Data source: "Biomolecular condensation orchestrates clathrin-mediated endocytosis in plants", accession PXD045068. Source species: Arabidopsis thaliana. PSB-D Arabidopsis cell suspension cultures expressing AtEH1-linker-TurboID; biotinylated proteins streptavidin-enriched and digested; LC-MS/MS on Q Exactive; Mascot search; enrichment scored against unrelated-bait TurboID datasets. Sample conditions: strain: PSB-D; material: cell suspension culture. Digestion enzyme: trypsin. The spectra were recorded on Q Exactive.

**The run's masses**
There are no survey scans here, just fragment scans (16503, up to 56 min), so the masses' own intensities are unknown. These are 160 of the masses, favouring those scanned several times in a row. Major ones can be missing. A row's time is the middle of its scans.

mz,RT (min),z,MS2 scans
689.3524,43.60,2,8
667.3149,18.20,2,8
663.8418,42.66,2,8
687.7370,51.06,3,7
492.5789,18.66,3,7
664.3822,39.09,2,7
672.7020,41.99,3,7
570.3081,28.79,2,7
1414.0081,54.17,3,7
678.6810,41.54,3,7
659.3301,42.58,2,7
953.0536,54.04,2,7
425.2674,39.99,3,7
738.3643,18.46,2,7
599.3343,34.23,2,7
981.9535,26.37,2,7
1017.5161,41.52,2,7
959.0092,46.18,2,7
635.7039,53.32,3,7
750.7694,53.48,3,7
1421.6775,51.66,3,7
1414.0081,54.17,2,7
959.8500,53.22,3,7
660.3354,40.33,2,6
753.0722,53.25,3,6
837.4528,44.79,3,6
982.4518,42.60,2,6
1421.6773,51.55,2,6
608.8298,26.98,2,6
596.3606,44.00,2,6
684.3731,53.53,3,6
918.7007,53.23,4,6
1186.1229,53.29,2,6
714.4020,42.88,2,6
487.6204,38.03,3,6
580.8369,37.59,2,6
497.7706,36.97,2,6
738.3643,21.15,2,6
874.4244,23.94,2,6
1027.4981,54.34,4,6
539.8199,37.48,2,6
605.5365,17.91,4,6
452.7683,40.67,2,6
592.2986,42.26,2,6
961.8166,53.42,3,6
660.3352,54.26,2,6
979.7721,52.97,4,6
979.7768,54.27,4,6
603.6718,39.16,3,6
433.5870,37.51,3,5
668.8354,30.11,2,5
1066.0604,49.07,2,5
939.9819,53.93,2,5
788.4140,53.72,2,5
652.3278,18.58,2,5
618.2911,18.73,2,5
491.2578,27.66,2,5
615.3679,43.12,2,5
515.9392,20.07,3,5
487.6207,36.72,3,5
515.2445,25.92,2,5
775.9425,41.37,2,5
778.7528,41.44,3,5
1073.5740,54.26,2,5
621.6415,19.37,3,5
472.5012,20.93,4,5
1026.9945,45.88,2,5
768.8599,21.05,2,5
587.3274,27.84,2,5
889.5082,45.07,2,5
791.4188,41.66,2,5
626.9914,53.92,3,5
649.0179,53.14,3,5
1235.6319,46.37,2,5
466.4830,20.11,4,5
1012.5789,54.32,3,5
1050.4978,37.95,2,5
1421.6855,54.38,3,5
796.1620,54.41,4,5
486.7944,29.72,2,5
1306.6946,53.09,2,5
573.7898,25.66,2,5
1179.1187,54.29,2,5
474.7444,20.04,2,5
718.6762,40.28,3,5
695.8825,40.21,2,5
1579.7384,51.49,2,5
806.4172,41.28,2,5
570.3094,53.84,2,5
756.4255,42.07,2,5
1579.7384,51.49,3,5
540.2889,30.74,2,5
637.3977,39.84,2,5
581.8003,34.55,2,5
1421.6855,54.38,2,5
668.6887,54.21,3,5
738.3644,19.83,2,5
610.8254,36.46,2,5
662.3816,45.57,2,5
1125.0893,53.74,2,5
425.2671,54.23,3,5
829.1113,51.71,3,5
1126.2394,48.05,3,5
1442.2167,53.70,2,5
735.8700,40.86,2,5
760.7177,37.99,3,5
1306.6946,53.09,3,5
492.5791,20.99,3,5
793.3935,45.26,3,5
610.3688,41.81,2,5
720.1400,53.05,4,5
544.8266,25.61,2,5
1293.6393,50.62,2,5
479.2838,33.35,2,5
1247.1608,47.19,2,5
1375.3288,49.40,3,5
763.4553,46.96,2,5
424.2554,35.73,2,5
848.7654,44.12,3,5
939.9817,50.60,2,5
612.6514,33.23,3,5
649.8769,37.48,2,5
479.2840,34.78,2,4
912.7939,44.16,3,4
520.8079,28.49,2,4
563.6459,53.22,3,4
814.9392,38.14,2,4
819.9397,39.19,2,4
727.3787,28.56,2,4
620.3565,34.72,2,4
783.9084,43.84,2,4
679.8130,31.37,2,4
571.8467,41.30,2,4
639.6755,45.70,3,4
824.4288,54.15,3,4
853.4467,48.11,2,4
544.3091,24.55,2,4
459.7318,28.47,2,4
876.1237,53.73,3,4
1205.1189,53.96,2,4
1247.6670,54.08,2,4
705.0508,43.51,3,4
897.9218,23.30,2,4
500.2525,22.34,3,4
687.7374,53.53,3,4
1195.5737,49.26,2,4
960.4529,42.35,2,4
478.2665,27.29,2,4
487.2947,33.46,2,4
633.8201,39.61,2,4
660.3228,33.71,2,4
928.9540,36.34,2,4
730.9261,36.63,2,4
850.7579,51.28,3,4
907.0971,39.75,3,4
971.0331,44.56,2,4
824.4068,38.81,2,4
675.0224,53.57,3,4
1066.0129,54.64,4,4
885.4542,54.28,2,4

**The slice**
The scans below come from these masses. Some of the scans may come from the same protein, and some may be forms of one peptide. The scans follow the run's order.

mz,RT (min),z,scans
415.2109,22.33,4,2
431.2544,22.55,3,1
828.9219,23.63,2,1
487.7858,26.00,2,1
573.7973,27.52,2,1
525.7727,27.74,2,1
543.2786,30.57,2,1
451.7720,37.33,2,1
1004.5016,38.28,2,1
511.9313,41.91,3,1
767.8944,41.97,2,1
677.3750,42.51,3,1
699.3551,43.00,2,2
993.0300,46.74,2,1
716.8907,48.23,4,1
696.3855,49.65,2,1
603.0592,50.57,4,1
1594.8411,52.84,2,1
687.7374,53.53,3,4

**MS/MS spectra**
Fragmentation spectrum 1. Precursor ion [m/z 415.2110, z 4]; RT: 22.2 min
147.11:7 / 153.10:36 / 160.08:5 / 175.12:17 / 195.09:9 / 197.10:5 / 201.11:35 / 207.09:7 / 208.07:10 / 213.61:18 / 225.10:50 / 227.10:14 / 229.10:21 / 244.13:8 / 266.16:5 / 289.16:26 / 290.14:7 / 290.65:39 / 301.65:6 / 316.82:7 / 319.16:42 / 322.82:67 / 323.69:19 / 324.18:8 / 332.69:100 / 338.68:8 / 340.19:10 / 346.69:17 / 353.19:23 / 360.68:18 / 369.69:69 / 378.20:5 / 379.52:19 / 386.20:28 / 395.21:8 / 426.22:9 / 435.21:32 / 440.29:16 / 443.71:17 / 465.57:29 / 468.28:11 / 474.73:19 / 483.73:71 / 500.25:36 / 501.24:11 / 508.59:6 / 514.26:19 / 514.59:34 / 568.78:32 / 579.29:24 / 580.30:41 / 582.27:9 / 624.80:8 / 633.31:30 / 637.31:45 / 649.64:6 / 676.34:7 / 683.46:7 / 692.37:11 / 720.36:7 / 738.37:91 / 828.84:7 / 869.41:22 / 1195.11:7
Best candidate: SHKPEIPMTGPGHGGR
Reliability: almost certain, 99%
From: Uncharacterized protein (AXX17_At2g15630, A0A178W283)
Peak identities: 175.12 = y1+, 195.09 = internal GH, 197.10 = a2+, 201.11 = internal PM-CO, 207.09 = b2-H2O+, 213.61 = y4++, 225.10 = b2+, 227.10 = internal PE, 229.10 = internal PM, 266.16 = internal HK, 289.16 = y3+, 290.14 = b5++, 290.65 = y6++, 319.16 = y7++, 322.82 = y10+++, 340.19 = internal PEI, 346.69 = b6++, 353.19 = b3+, 360.68 = y8-H2O++, 369.69 = y8++, 395.21 = b7++, 435.21 = y9++, 468.28 = internal KPEI, 474.73 = y10-H2O++, 483.73 = y10++, 579.29 = b5+, 580.30 = y6+, 637.31 = y7+, 692.37 = b6+, 720.36 = y8-H2O+, 738.37 = y8+, 869.41 = y9+

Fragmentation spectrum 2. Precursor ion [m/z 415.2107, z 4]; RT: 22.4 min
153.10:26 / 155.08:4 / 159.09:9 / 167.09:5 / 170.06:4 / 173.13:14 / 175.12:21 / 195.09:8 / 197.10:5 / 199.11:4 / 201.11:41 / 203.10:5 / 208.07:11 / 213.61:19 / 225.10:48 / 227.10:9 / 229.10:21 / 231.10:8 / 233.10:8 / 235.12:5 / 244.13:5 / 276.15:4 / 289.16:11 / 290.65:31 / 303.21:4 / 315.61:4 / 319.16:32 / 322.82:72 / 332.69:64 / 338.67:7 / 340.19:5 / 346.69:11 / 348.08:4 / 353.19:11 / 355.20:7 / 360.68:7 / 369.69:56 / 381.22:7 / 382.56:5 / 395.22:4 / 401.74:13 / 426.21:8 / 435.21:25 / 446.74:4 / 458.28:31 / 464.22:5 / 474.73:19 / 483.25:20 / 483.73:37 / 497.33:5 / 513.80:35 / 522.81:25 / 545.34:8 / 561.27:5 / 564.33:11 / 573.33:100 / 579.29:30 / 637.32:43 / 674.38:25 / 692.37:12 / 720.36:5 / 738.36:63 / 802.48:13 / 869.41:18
The same precursor as scan 1 and at about the same time. Recurring here: that scan's y7+, y7++, y8+, y8++, y9+, y9++, y10++ and y10+++.
Best candidate: SHKPEIPMTGPGHGGR
Reliability: almost certain, 99%
From: Uncharacterized protein (AXX17_At2g15630, A0A178W283)
Peak identities: 155.08 = internal GP, 167.09 = internal GH-CO, 175.12 = y1+, 195.09 = internal GH, 197.10 = a2+, 199.11 = internal PE-CO, 201.11 = internal PM-CO, 213.61 = y4++, 225.10 = b2+, 227.10 = internal PE, 229.10 = internal PM, 233.10 = internal MT, 289.16 = y3+, 290.65 = y6++, 319.16 = y7++, 322.82 = y10+++, 340.19 = internal PEI, 346.69 = b6++, 353.19 = b3+, 355.20 = internal KPE, 360.68 = y8-H2O++, 369.69 = y8++, 395.22 = b7++, 435.21 = y9++, 474.73 = y10-H2O++, 483.25 = y5+, 483.73 = y10++, 561.27 = b5-H2O+, 579.29 = b5+, 637.32 = y7+, 692.37 = b6+, 720.36 = y8-H2O+, 738.36 = y8+, 869.41 = y9+

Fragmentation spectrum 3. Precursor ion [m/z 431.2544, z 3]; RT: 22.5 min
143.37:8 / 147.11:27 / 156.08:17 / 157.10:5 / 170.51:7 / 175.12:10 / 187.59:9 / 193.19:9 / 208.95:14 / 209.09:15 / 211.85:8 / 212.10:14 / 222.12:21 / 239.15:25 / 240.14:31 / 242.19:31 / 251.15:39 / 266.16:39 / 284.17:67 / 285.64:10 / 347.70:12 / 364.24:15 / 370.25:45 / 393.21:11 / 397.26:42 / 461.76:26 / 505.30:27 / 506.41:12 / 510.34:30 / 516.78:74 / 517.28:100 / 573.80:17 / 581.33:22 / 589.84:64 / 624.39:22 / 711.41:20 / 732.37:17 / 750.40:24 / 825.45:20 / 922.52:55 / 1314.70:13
Best candidate: LKQPNSNLLHK
Reliability: almost certain, 99%
From: Mediator of RNA polymerase II transcription subunit 16 (MED16, F4JGZ1)
Peak identities: 147.11 = y1+, 212.10 = internal PN, 242.19 = b2+, 251.15 = internal LH, 266.16 = y2-H2O+, 284.17 = y2+, 347.70 = y6-NH3++, 364.24 = internal LLH, 370.25 = b3+, 397.26 = y3+, 461.76 = y8++, 510.34 = y4+, 516.78 = y9-H2O++, 517.28 = y9-NH3++, 581.33 = y10-NH3++, 589.84 = y10++, 624.39 = y5+, 711.41 = y6+, 825.45 = y7+, 922.52 = y8+

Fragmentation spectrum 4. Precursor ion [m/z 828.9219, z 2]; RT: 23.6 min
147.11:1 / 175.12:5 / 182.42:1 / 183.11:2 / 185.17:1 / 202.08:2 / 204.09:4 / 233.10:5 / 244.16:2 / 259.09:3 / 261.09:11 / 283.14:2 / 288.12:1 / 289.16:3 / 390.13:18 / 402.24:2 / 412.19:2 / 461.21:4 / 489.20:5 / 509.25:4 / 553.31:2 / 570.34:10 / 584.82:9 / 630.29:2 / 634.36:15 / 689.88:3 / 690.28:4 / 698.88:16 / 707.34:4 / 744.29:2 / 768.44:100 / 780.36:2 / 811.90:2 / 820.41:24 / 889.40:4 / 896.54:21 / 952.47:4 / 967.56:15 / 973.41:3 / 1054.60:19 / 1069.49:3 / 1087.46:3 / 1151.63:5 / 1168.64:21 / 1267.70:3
Best candidate: MEEVNSAKPTPALNR
Reliability: almost certain, 99%
From: a variant or close relative of Mediator of RNA polymerase II transcription subunit 16 (MED16, F4JGZ1)
Peak identities: 175.12 = y1+, 202.08 = internal NS, 233.10 = a2+, 259.09 = internal EE, 261.09 = b2+, 289.16 = y2+, 390.13 = b3+, 402.24 = y3+, 489.20 = b4+, 553.31 = y5-NH3+, 570.34 = y5+, 584.82 = y11++, 634.36 = y12++, 689.88 = y13-H2O++, 690.28 = b6+, 698.88 = y13++, 744.29 = b7-NH3+, 768.44 = y7+, 820.41 = p-NH3++, 889.40 = b8+, 896.54 = y8+, 967.56 = y9+, 1054.60 = y10+, 1069.49 = b10-H2O+, 1151.63 = y11-NH3+, 1168.64 = y11+, 1267.70 = y12+

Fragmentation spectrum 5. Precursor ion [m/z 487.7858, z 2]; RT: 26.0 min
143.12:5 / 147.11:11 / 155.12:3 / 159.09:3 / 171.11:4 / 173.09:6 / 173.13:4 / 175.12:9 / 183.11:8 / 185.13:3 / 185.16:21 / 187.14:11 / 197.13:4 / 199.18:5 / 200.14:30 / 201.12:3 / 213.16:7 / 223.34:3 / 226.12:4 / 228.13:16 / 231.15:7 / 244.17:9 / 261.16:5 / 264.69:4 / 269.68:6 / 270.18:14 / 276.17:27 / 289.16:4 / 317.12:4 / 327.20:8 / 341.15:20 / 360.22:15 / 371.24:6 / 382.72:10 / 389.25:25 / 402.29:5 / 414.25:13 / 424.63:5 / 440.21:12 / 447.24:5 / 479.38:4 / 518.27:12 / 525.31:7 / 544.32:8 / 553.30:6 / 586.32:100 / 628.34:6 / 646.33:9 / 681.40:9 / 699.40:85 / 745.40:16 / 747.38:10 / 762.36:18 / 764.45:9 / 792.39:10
Best candidate: FKLPENVK
Reliability: almost certain, 98%
From: 17.8 kDa class I heat shock protein (HSP17.8, Q9LNW0)
Peak identities: 147.11 = y1+, 276.17 = b2+, 341.15 = internal PEN, 360.22 = y3+, 371.24 = b3-H2O+, 389.25 = b3+, 414.25 = y7++, 440.21 = internal PENV, 586.32 = y5+, 681.40 = y6-H2O+, 699.40 = y6+
Apparently also in the isolation window: NLVQAWNK, 2+, precursor 486.77. Ions: 228.13 = b2+, 261.16 = y2+, 327.20 = b3+, 518.27 = y4+, 646.33 = y5+, 745.40 = y6+

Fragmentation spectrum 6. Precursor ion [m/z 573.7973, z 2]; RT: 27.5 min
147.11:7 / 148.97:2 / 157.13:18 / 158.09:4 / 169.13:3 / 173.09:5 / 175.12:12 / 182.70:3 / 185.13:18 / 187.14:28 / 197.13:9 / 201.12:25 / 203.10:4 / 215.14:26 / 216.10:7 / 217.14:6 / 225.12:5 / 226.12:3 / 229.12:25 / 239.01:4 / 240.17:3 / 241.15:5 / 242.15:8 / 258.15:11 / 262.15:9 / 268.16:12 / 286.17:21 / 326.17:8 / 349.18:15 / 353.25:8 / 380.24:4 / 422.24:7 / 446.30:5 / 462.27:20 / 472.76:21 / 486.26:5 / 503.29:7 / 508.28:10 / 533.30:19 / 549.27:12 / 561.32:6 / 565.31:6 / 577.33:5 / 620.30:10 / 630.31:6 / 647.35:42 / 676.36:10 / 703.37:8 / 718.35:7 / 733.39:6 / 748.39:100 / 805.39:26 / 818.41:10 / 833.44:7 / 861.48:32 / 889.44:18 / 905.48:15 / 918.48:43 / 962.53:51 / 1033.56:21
Best candidate: VEIEDDSVLK
Reliability: almost certain, 99%
From: 17.8 kDa class I heat shock protein (HSP17.8, Q9LNW0) (or a close relative)
Peak identities: 147.11 = y1+, 201.12 = a2+, 229.12 = b2+, 446.30 = y4+, 561.32 = y5+, 676.36 = y6+, 805.39 = y7+, 918.48 = y8+

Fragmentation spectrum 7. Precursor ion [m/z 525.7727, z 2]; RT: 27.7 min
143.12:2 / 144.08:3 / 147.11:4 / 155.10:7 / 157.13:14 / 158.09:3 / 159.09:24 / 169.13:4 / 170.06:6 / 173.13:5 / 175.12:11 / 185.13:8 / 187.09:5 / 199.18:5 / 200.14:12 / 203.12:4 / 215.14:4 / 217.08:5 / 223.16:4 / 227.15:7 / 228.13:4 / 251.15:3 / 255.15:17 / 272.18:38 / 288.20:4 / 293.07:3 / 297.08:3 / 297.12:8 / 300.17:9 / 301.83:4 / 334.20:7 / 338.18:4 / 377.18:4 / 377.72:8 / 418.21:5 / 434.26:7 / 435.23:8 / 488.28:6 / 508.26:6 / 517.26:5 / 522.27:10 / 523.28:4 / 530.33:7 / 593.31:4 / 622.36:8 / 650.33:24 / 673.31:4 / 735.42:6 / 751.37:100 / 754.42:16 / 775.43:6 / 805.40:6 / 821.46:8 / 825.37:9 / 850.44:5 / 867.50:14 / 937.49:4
Best candidate: WLTGASPYR
Reliability: almost certain, 99%
From: Mediator of RNA polymerase II transcription subunit 16 (MED16, F4JGZ1)
Peak identities: 158.09 = y1-NH3+, 159.09 = W immonium, 175.12 = y1+, 215.14 = internal LT, 272.18 = a2+, 300.17 = b2+, 338.18 = y2+, 418.21 = y3-NH3+, 435.23 = y3+, 517.26 = p-NH3++, 522.27 = y4+, 593.31 = y5+, 650.33 = y6+, 751.37 = y7+

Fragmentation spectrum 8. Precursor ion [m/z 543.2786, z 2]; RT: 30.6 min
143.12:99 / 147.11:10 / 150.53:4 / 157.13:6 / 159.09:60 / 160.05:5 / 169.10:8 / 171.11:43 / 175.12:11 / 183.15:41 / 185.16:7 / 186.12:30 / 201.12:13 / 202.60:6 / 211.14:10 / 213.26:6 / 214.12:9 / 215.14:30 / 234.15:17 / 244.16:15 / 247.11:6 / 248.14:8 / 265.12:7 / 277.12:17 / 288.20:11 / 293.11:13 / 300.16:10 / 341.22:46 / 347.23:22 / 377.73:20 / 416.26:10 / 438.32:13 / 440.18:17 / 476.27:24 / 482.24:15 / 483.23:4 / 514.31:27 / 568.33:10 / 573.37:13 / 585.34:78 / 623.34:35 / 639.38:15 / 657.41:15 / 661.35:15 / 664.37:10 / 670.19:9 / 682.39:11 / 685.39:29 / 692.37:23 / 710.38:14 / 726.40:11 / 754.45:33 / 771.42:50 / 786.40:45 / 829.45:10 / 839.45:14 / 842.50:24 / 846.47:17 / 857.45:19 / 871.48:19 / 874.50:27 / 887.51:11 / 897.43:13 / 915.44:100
Best candidate: AVEYFELSK
Reliability: almost certain, 99%
From: AP-2 complex subunit alpha-1 (ALPHA-ADR, Q8LPL6) (or a close relative)
Peak identities: 143.12 = a2+, 147.11 = y1+, 171.11 = b2+, 234.15 = y2+, 300.16 = b3+, 347.23 = y3+, 440.18 = internal EYF, 476.27 = y4+, 623.34 = y5+, 786.40 = y6+, 915.44 = y7+
Apparently also in the isolation window: EDVRPIFWANRPK, 3+, precursor 543.30. Ions: 244.16 = y2+, 514.31 = y4+, 585.34 = y5+, 710.38 = b6+, 771.42 = y6+, 857.45 = b7+

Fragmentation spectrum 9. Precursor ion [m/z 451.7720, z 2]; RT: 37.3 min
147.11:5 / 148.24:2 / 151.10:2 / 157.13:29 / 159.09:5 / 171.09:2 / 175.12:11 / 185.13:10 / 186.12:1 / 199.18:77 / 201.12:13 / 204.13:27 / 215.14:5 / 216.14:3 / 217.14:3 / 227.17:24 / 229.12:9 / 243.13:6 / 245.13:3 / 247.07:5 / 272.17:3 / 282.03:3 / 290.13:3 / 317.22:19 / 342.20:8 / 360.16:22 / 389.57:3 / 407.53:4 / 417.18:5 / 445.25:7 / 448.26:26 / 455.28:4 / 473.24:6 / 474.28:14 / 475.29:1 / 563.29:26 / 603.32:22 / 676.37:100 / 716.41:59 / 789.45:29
Best candidate: LLLDMLGK
Reliability: almost certain, 99%
From: Mediator of RNA polymerase II transcription subunit 16 (MED16, F4JGZ1)
Peak identities: 147.11 = y1+, 199.18 = a2+, 201.12 = internal LD-CO, 204.13 = y2+, 217.14 = internal ML-CO, 227.17 = b2+, 229.12 = internal LD, 245.13 = internal ML, 247.07 = internal DM, 317.22 = y3+, 342.20 = internal LLD, 360.16 = internal LDM, 417.18 = internal DMLG, 448.26 = y4+, 455.28 = b4+, 473.24 = internal LLDM, 563.29 = y5+, 676.37 = y6+, 789.45 = y7+

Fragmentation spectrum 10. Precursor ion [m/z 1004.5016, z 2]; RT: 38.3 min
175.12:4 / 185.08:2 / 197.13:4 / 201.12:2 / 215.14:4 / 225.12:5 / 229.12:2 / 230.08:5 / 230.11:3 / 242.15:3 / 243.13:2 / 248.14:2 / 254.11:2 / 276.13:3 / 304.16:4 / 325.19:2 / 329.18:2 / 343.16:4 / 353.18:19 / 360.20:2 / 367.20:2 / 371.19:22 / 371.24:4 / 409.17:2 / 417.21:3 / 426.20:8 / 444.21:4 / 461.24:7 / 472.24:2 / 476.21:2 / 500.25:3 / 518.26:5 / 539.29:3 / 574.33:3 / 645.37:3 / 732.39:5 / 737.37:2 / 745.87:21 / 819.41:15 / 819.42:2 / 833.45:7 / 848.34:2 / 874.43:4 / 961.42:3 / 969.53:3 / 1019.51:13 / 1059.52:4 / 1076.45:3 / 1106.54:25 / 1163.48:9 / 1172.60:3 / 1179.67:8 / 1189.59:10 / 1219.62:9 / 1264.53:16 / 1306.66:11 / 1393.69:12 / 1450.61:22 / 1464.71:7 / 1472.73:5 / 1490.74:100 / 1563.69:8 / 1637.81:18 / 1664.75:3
Best candidate: ELQFPSSLSGETSAITNAR
Reliability: almost certain, 99%
From: 17.8 kDa class I heat shock protein (HSP17.8, Q9LNW0)
Peak identities: 175.12 = y1+, 201.12 = internal SL, 215.14 = a2+, 225.12 = b2-H2O+, 242.15 = internal LQ, 243.13 = b2+, 248.14 = internal QF-CO, 276.13 = internal QF, 329.18 = internal ITN, 353.18 = b3-H2O+, 360.20 = y3+, 371.19 = b3+, 461.24 = y4+, 500.25 = b4-H2O+, 518.26 = b4+, 574.33 = y5+, 645.37 = y6+, 732.39 = y7+, 745.87 = y15++, 819.41 = y16++, 833.45 = y8+, 874.43 = y17-H2O++, 1019.51 = y10+, 1106.54 = y11+, 1219.62 = y12+, 1306.66 = y13+, 1393.69 = y14+, 1472.73 = y15-H2O+, 1490.74 = y15+, 1637.81 = y16+

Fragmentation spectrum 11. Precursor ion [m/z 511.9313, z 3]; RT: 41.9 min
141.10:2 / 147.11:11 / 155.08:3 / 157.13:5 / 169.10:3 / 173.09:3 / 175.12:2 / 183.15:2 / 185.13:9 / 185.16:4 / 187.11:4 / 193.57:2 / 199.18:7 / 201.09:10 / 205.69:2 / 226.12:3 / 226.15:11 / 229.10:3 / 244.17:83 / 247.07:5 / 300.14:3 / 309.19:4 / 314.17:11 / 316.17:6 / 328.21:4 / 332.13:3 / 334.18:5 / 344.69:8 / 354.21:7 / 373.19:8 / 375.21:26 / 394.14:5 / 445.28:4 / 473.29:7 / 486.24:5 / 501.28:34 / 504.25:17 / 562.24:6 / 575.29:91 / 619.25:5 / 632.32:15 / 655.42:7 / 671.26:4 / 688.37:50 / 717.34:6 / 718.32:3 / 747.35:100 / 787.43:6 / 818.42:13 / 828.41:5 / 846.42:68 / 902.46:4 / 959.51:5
Best candidate: KGPAFMDVLAEMPK
Reliability: almost certain, 99%
From: AP-2 complex subunit alpha-1 (ALPHA-ADR, Q8LPL6) (or a close relative)
Peak identities: 147.11 = y1+, 155.08 = internal GP, 157.13 = internal LA-CO, 169.10 = b2-NH3+, 185.13 = internal LA, 226.12 = internal GPA, 226.15 = y2-H2O+, 229.10 = internal MP, 244.17 = y2+, 247.07 = internal MD, 314.17 = internal LAE, 316.17 = internal PAF, 332.13 = internal AEM, 344.69 = y6++, 354.21 = b4+, 373.19 = internal GPAF, 375.21 = y3+, 394.14 = internal FMD, 473.29 = a5+, 486.24 = y4-H2O+, 501.28 = b5+, 504.25 = y4+, 562.24 = internal PAFMD, 575.29 = y5+, 632.32 = b6+, 688.37 = y6+, 747.35 = b7+, 787.43 = y7+, 818.42 = a8+, 828.41 = b8-H2O+, 846.42 = b8+, 902.46 = y8+, 959.51 = b9+

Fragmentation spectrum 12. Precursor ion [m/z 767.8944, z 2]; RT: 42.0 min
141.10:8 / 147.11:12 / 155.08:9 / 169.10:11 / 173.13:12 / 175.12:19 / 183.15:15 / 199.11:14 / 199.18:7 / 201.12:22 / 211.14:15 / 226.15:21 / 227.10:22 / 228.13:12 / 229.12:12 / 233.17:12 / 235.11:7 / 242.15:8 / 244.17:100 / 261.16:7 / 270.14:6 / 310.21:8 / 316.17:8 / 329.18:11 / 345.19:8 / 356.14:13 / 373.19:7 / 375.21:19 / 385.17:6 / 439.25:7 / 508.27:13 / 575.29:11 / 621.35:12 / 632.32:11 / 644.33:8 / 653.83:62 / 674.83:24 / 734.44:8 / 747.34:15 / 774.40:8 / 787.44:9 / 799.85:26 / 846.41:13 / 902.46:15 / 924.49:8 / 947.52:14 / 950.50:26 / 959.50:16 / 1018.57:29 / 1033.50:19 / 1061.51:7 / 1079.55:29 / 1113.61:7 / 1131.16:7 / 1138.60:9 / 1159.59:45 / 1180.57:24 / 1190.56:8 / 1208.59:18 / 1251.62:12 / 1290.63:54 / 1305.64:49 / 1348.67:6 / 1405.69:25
Best candidate: KGPAFMDVLAEMPK at M+1
Reliability: almost certain, 99%
From: AP-2 complex subunit alpha-1 (ALPHA-ADR, Q8LPL6) (or a close relative)
Peak identities: 147.11 = y1+, 155.08 = internal GP, 169.10 = b2-NH3+, 226.15 = y2-H2O+, 244.17 = y2+, 316.17 = internal PAF, 373.19 = internal GPAF, 375.21 = y3+, 575.29 = y5+, 632.32 = b6+, 674.83 = y12++, 747.34 = b7+, 787.44 = y7+, 846.41 = b8+, 902.46 = y8+, 959.50 = b9+, 1033.50 = y9+, 1159.59 = b11+, 1180.57 = y10+, 1251.62 = y11+, 1290.63 = b12+, 1348.67 = y12+, 1405.69 = y13+

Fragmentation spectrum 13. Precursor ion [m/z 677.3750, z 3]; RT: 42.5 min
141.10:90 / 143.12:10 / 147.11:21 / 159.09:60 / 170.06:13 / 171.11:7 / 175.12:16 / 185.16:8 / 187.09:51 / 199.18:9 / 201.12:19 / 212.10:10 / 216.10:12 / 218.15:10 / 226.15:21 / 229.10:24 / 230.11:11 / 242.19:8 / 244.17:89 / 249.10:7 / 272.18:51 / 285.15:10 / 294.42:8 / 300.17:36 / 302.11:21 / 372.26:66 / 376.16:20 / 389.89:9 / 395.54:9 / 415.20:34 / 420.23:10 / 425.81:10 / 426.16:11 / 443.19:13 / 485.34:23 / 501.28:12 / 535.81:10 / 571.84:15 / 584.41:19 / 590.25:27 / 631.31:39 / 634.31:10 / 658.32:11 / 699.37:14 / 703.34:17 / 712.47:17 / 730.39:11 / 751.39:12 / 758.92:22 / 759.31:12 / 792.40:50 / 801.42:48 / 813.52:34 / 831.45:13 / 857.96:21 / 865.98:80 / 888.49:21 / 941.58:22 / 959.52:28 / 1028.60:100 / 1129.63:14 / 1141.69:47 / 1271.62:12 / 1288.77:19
Best candidate: IWDVNNFLSQTQVIKPK
Reliability: almost certain, 99%
From: Uncharacterized protein (AXX17_At2g15630, A0A178W283)
Peak identities: 147.11 = y1+, 159.09 = W immonium, 201.12 = internal LS, 212.10 = internal QT-H2O, 216.10 = internal SQ, 226.15 = y2-H2O+, 230.11 = internal QT, 242.19 = internal IK, 244.17 = y2+, 272.18 = a2+, 300.17 = b2+, 302.11 = internal WD, 372.26 = y3+, 376.16 = internal NNF, 415.20 = b3+, 443.19 = internal DVNN, 485.34 = y4+, 584.41 = y5+, 712.47 = y6+, 758.92 = y13++, 813.52 = y7+, 865.98 = y15++, 941.58 = y8+, 1028.60 = y9+, 1141.69 = y10+, 1288.77 = y11+

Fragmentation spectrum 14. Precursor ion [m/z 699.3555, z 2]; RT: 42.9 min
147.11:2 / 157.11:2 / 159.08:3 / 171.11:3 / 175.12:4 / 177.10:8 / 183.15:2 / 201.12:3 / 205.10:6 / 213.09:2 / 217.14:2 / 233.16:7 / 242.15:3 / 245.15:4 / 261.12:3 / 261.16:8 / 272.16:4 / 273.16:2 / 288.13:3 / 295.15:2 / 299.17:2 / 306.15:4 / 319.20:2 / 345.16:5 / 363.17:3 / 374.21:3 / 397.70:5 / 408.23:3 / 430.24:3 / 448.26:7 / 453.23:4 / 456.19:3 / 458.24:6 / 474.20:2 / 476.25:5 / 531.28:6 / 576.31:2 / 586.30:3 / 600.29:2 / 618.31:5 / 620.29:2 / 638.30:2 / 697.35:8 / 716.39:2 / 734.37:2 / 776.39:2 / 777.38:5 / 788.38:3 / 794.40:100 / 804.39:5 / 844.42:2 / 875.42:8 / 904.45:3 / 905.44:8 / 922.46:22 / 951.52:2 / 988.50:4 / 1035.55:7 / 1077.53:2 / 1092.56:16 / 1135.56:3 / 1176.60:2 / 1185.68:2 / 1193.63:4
Best candidate: GFTGLQPPFFMR
Reliability: almost certain, 99%
From: Serine--tRNA ligase, cytoplasmic (At5g27470, Q39230)
Peak identities: 171.11 = internal GL, 175.12 = y1+, 177.10 = a2+, 205.10 = b2+, 272.16 = internal TGL, 288.13 = b3-H2O+, 295.15 = internal FF, 299.17 = internal GLQ, 306.15 = b3+, 345.16 = b4-H2O+, 363.17 = b4+, 397.70 = y6++, 448.26 = a5+, 453.23 = y3+, 458.24 = b5-H2O+, 476.25 = b5+, 586.30 = b6-H2O+, 600.29 = y4+, 620.29 = internal PPFFM, 697.35 = y5+, 777.38 = y6-NH3+, 794.40 = y6+, 905.44 = y7-NH3+, 922.46 = y7+, 1035.55 = y8+, 1092.56 = b10+, 1176.60 = y10-NH3+, 1193.63 = y10+
Apparently also in the isolation window: IFFIAWSPDTAK, 2+, precursor 698.37. Ions: 147.11 = y1+, 261.16 = b2+, 319.20 = y3+, 408.23 = b3+, 531.28 = y5+, 618.31 = y6+, 804.39 = y7+

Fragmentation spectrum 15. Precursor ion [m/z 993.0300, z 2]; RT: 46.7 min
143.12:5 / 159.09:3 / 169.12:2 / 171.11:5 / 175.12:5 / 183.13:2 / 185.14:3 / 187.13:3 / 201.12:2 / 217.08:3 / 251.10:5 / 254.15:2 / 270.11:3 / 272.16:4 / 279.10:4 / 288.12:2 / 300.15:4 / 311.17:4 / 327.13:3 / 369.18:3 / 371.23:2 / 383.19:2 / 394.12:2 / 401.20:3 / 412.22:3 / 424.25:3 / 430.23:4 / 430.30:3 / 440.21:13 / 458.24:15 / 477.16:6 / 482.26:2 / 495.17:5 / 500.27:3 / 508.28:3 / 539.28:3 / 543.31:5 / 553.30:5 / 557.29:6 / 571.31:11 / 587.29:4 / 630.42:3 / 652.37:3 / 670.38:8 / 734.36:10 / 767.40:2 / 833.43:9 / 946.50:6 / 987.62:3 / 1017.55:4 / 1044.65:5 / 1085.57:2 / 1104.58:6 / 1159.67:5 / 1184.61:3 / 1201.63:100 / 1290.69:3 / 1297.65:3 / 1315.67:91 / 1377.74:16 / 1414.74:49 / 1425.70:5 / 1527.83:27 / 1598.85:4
Best candidate: GIESALVNPSALVFEPWR
Reliability: almost certain, 99%
From: Mediator of RNA polymerase II transcription subunit 16 (MED16, F4JGZ1)
Peak identities: 143.12 = a2+, 171.11 = b2+, 175.12 = y1+, 217.08 = internal ES, 270.11 = internal ESA-H2O, 272.16 = a3+, 288.12 = internal ESA, 300.15 = b3+, 311.17 = internal VNP, 369.18 = b4-H2O+, 371.23 = internal SALV, 401.20 = internal IESA, 424.25 = internal LVNP, 440.21 = b5-H2O+, 458.24 = y3+, 543.31 = a6+, 553.30 = b6-H2O+, 571.31 = b6+, 587.29 = y4+, 652.37 = b7-H2O+, 670.38 = b7+, 734.36 = y5+, 833.43 = y6+, 946.50 = y7+, 1017.55 = y8+, 1104.58 = y9+, 1184.61 = y10-NH3+, 1201.63 = y10+, 1297.65 = y11-H2O+, 1315.67 = y11+, 1414.74 = y12+, 1598.85 = y14+

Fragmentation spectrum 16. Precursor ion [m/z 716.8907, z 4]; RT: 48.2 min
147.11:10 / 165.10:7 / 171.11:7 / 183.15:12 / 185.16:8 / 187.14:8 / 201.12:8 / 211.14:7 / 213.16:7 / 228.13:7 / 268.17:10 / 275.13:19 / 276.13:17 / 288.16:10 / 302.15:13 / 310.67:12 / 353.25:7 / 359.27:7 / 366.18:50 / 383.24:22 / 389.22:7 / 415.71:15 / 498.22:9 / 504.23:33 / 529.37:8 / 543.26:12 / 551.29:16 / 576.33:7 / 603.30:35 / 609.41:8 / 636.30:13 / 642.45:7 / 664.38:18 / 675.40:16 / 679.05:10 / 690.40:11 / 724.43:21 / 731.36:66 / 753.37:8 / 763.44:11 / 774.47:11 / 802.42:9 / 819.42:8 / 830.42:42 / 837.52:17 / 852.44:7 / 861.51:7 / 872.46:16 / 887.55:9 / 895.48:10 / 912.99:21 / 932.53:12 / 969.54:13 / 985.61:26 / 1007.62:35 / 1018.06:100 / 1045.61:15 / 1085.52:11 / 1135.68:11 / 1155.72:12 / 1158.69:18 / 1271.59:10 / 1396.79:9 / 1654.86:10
Best candidate: HHSAAVQVPIGLEENFQGLIDLIHVK
Reliability: almost certain, 99%
From: Elongation factor G-1, mitochondrial (MEFG1, Q9C641) (or a close relative)
Peak identities: 147.11 = y1+, 171.11 = internal AV, 183.15 = internal PI-CO, 211.14 = internal PI, 228.13 = internal VQ, 268.17 = internal PIG, 275.13 = b2+, 276.13 = internal FQ, 302.15 = b6++, 366.18 = b7++, 383.24 = y3+, 415.71 = b8++, 504.23 = b5+, 603.30 = b6+, 609.41 = y5+, 679.05 = y18+++, 724.43 = y6+, 731.36 = b7+, 819.42 = y14-NH3++, 830.42 = b8+, 837.52 = y7+, 912.99 = y16++, 969.54 = y17++, 1007.62 = y9+, 1018.06 = y18++, 1135.68 = y10+, 1396.79 = y12+, 1654.86 = y14+

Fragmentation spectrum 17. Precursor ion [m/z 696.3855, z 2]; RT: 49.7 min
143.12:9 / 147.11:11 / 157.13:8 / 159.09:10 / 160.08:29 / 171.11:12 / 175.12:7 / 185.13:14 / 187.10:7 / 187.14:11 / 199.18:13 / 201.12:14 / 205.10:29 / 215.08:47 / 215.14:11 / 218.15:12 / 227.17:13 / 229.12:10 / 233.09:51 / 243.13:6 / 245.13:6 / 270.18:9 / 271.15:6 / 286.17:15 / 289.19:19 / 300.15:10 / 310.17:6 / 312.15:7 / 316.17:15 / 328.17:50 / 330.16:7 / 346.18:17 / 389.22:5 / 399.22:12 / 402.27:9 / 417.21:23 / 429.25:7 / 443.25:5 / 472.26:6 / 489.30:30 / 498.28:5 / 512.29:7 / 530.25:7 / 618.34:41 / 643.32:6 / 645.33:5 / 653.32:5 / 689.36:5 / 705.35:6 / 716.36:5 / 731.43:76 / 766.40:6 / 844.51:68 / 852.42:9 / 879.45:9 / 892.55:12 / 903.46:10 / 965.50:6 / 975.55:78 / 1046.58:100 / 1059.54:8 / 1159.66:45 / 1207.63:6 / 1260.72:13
Best candidate: MTIAMLLESIAAK
Reliability: almost certain, 99%
From: DNA-directed RNA polymerase I subunit 2 (NRPA2, F4I366)
Peak identities: 147.11 = y1+, 157.13 = internal IA-CO, 185.13 = internal IA, 187.14 = internal TI-CO, 199.18 = internal LL-CO, 201.12 = y2-NH3+, 205.10 = a2+, 215.08 = b2-H2O+, 215.14 = internal TI, 218.15 = y2+, 227.17 = internal LL, 233.09 = b2+, 243.13 = internal LE, 245.13 = internal ML, 286.17 = internal TIA, 289.19 = y3+, 312.15 = internal LES-H2O, 316.17 = internal IAM, 328.17 = b3-H2O+, 330.16 = internal LES, 346.18 = b3+, 389.22 = a4+, 402.27 = y4+, 417.21 = b4+, 429.25 = internal IAML, 443.25 = internal LLES, 489.30 = y5+, 530.25 = b5-H2O+, 618.34 = y6+, 643.32 = b6-H2O+, 731.43 = y7+, 844.51 = y8+, 903.46 = b8+, 975.55 = y9+, 1046.58 = y10+, 1159.66 = y11+, 1260.72 = y12+

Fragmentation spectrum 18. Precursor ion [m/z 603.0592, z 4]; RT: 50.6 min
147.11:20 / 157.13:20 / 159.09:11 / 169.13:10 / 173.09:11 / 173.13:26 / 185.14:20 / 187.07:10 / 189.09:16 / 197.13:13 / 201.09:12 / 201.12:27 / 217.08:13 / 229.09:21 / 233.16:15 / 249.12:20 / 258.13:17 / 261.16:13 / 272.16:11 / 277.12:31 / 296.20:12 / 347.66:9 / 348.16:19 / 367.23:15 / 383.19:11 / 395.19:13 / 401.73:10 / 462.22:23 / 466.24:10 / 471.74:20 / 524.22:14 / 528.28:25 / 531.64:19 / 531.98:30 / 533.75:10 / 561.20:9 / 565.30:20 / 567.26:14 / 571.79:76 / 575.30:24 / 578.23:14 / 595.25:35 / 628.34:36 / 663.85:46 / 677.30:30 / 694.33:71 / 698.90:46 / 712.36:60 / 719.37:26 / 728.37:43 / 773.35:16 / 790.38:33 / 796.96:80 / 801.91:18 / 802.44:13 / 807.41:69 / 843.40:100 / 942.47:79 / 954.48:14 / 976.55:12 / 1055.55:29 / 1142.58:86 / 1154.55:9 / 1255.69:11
Best candidate: NNASHAVLFEALSLVMHLDAEK
Reliability: almost certain, 99%
From: AP-2 complex subunit alpha-1 (ALPHA-ADR, Q8LPL6) (or a close relative)
Peak identities: 147.11 = y1+, 173.09 = internal EA-CO, 173.13 = internal LS-CO, 187.07 = internal DA, 201.09 = internal EA, 201.12 = internal LS, 229.09 = b2+, 233.16 = internal LF-CO, 249.12 = internal FE-CO, 261.16 = internal LF, 272.16 = internal ALS, 277.12 = internal FE, 347.66 = b7++, 348.16 = internal FEA, 462.22 = y4+, 471.74 = y8++, 524.22 = b5+, 528.28 = y9++, 533.75 = b10-NH3++, 567.26 = a6+, 571.79 = y10++, 575.30 = y5+, 578.23 = b6-NH3+, 595.25 = b6+, 628.34 = y11++, 663.85 = y12++, 677.30 = b7-NH3+, 694.33 = b7+, 712.36 = y6+, 719.37 = y13-H2O++, 728.37 = y13++, 790.38 = b8-NH3+, 801.91 = y14++, 807.41 = b8+, 843.40 = y7+, 942.47 = y8+, 954.48 = b9+, 1055.55 = y9+, 1142.58 = y10+, 1154.55 = b11+

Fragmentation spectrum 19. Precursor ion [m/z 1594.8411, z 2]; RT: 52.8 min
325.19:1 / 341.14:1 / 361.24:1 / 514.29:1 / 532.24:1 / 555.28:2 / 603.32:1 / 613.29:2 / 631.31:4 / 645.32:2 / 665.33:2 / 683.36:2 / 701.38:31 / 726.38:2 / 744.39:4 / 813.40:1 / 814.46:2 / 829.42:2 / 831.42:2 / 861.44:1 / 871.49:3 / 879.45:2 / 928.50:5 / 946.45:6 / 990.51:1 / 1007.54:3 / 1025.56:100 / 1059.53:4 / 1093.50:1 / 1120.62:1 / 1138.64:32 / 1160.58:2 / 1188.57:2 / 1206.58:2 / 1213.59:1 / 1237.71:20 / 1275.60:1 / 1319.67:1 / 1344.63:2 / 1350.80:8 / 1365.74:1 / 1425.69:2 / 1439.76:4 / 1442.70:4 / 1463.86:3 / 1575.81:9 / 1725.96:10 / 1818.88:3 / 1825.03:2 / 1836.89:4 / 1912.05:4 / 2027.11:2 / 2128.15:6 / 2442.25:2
Best candidate: unknown
Part of the spectrum fits: MVADTLLSDITDSVFDLIVLPGGLPGGETLK, 2+, precursor 1593.84. Ions: 361.24 = y3+, 631.31 = b6+, 701.38 = y7+, 744.39 = b7+, 871.49 = y9+, 946.45 = b9+, 1025.56 = y11+, 1160.58 = b11+, 1237.71 = y13+, 1350.80 = y14+, 1836.89 = b17+, 2027.11 = y20+, 2128.15 = y21+

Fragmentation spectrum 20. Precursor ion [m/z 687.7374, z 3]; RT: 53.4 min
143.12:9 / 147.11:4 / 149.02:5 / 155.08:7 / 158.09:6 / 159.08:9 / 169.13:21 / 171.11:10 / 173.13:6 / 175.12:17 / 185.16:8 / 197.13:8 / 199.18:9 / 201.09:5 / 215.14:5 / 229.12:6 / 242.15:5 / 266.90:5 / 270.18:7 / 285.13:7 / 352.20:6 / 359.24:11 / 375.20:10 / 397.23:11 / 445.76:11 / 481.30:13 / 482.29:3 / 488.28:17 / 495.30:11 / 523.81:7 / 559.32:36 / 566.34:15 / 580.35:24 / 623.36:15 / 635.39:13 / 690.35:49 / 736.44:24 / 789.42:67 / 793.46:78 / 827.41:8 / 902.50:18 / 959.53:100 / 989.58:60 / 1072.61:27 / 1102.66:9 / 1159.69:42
Best candidate: KALFEVLQRILMGTDVVK at M+1
Reliability: about even, 40%
Other contenders: IVSHSVHRFGLVKIALER (less likely, 15%)
The evidence is split between these peptides.
From: AP-2 complex subunit alpha-1 (ALPHA-ADR, Q8LPL6) (or a close relative), if the peptide is right
Peak identities (first sequence): 147.11 = y1+, 173.13 = y3++, 375.20 = y7++, 488.28 = y9++, 566.34 = y10++, 736.44 = y13++

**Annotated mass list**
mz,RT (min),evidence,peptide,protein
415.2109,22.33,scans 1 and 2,SHKPEIPMTGPGHGGR,Uncharacterized protein (A0A178W283)
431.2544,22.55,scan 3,LKQPNSNLLHK,MED16
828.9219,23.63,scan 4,MEEVNSAKPTPALNR,a variant or close relative of MED16
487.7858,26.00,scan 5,FKLPENVK,HSP17.8
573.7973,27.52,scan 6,VEIEDDSVLK,HSP17.8 (or a close relative)
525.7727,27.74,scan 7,WLTGASPYR,MED16
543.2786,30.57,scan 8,AVEYFELSK,ALPHA-ADR (or a close relative)
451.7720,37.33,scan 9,LLLDMLGK,MED16
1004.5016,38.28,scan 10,ELQFPSSLSGETSAITNAR,HSP17.8
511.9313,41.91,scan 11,KGPAFMDVLAEMPK,ALPHA-ADR (or a close relative)
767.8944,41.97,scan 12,KGPAFMDVLAEMPK at M+1,ALPHA-ADR (or a close relative)
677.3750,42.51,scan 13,IWDVNNFLSQTQVIKPK,Uncharacterized protein (A0A178W283)
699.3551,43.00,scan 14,GFTGLQPPFFMR,At5g27470
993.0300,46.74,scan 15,GIESALVNPSALVFEPWR,MED16
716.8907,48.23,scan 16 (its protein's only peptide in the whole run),HHSAAVQVPIGLEENFQGLIDLIHVK,MEFG1 (or a close relative) (rests on one peptide)
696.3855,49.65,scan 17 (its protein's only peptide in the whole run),MTIAMLLESIAAK,NRPA2 (rests on one peptide)
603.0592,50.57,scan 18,NNASHAVLFEALSLVMHLDAEK,ALPHA-ADR (or a close relative)
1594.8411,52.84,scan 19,unknown,-
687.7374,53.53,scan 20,KALFEVLQRILMGTDVVK at M+1 (only a guess),"ALPHA-ADR (or a close relative), if the peptide is right"

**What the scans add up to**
- Scans 1, 2 and 13: 2 peptides of Uncharacterized protein (AXX17_At2g15630, A0A178W283). These scans cover residues 306-322 and 560-575 of its 649 residues.
- Scans 3, 4, 7, 9 and 15: 5 peptides of Mediator of RNA polymerase II transcription subunit 16 (MED16, F4JGZ1) or of its close relatives.
- Scans 5, 6 and 10: 3 peptides of 17.8 kDa class I heat shock protein (HSP17.8, Q9LNW0). These scans cover residues 31-49, 75-84 and 114-121 of its 157 residues. 1 of the peptides could also come from a close relative.
- Scans 8, 11, 12 and 18: 3 peptides of AP-2 complex subunit alpha-1 (ALPHA-ADR, Q8LPL6). These scans cover residues 293-314 and 571-593 of its 1012 residues. Each could also come from a close relative. Scan 20 may belong here too.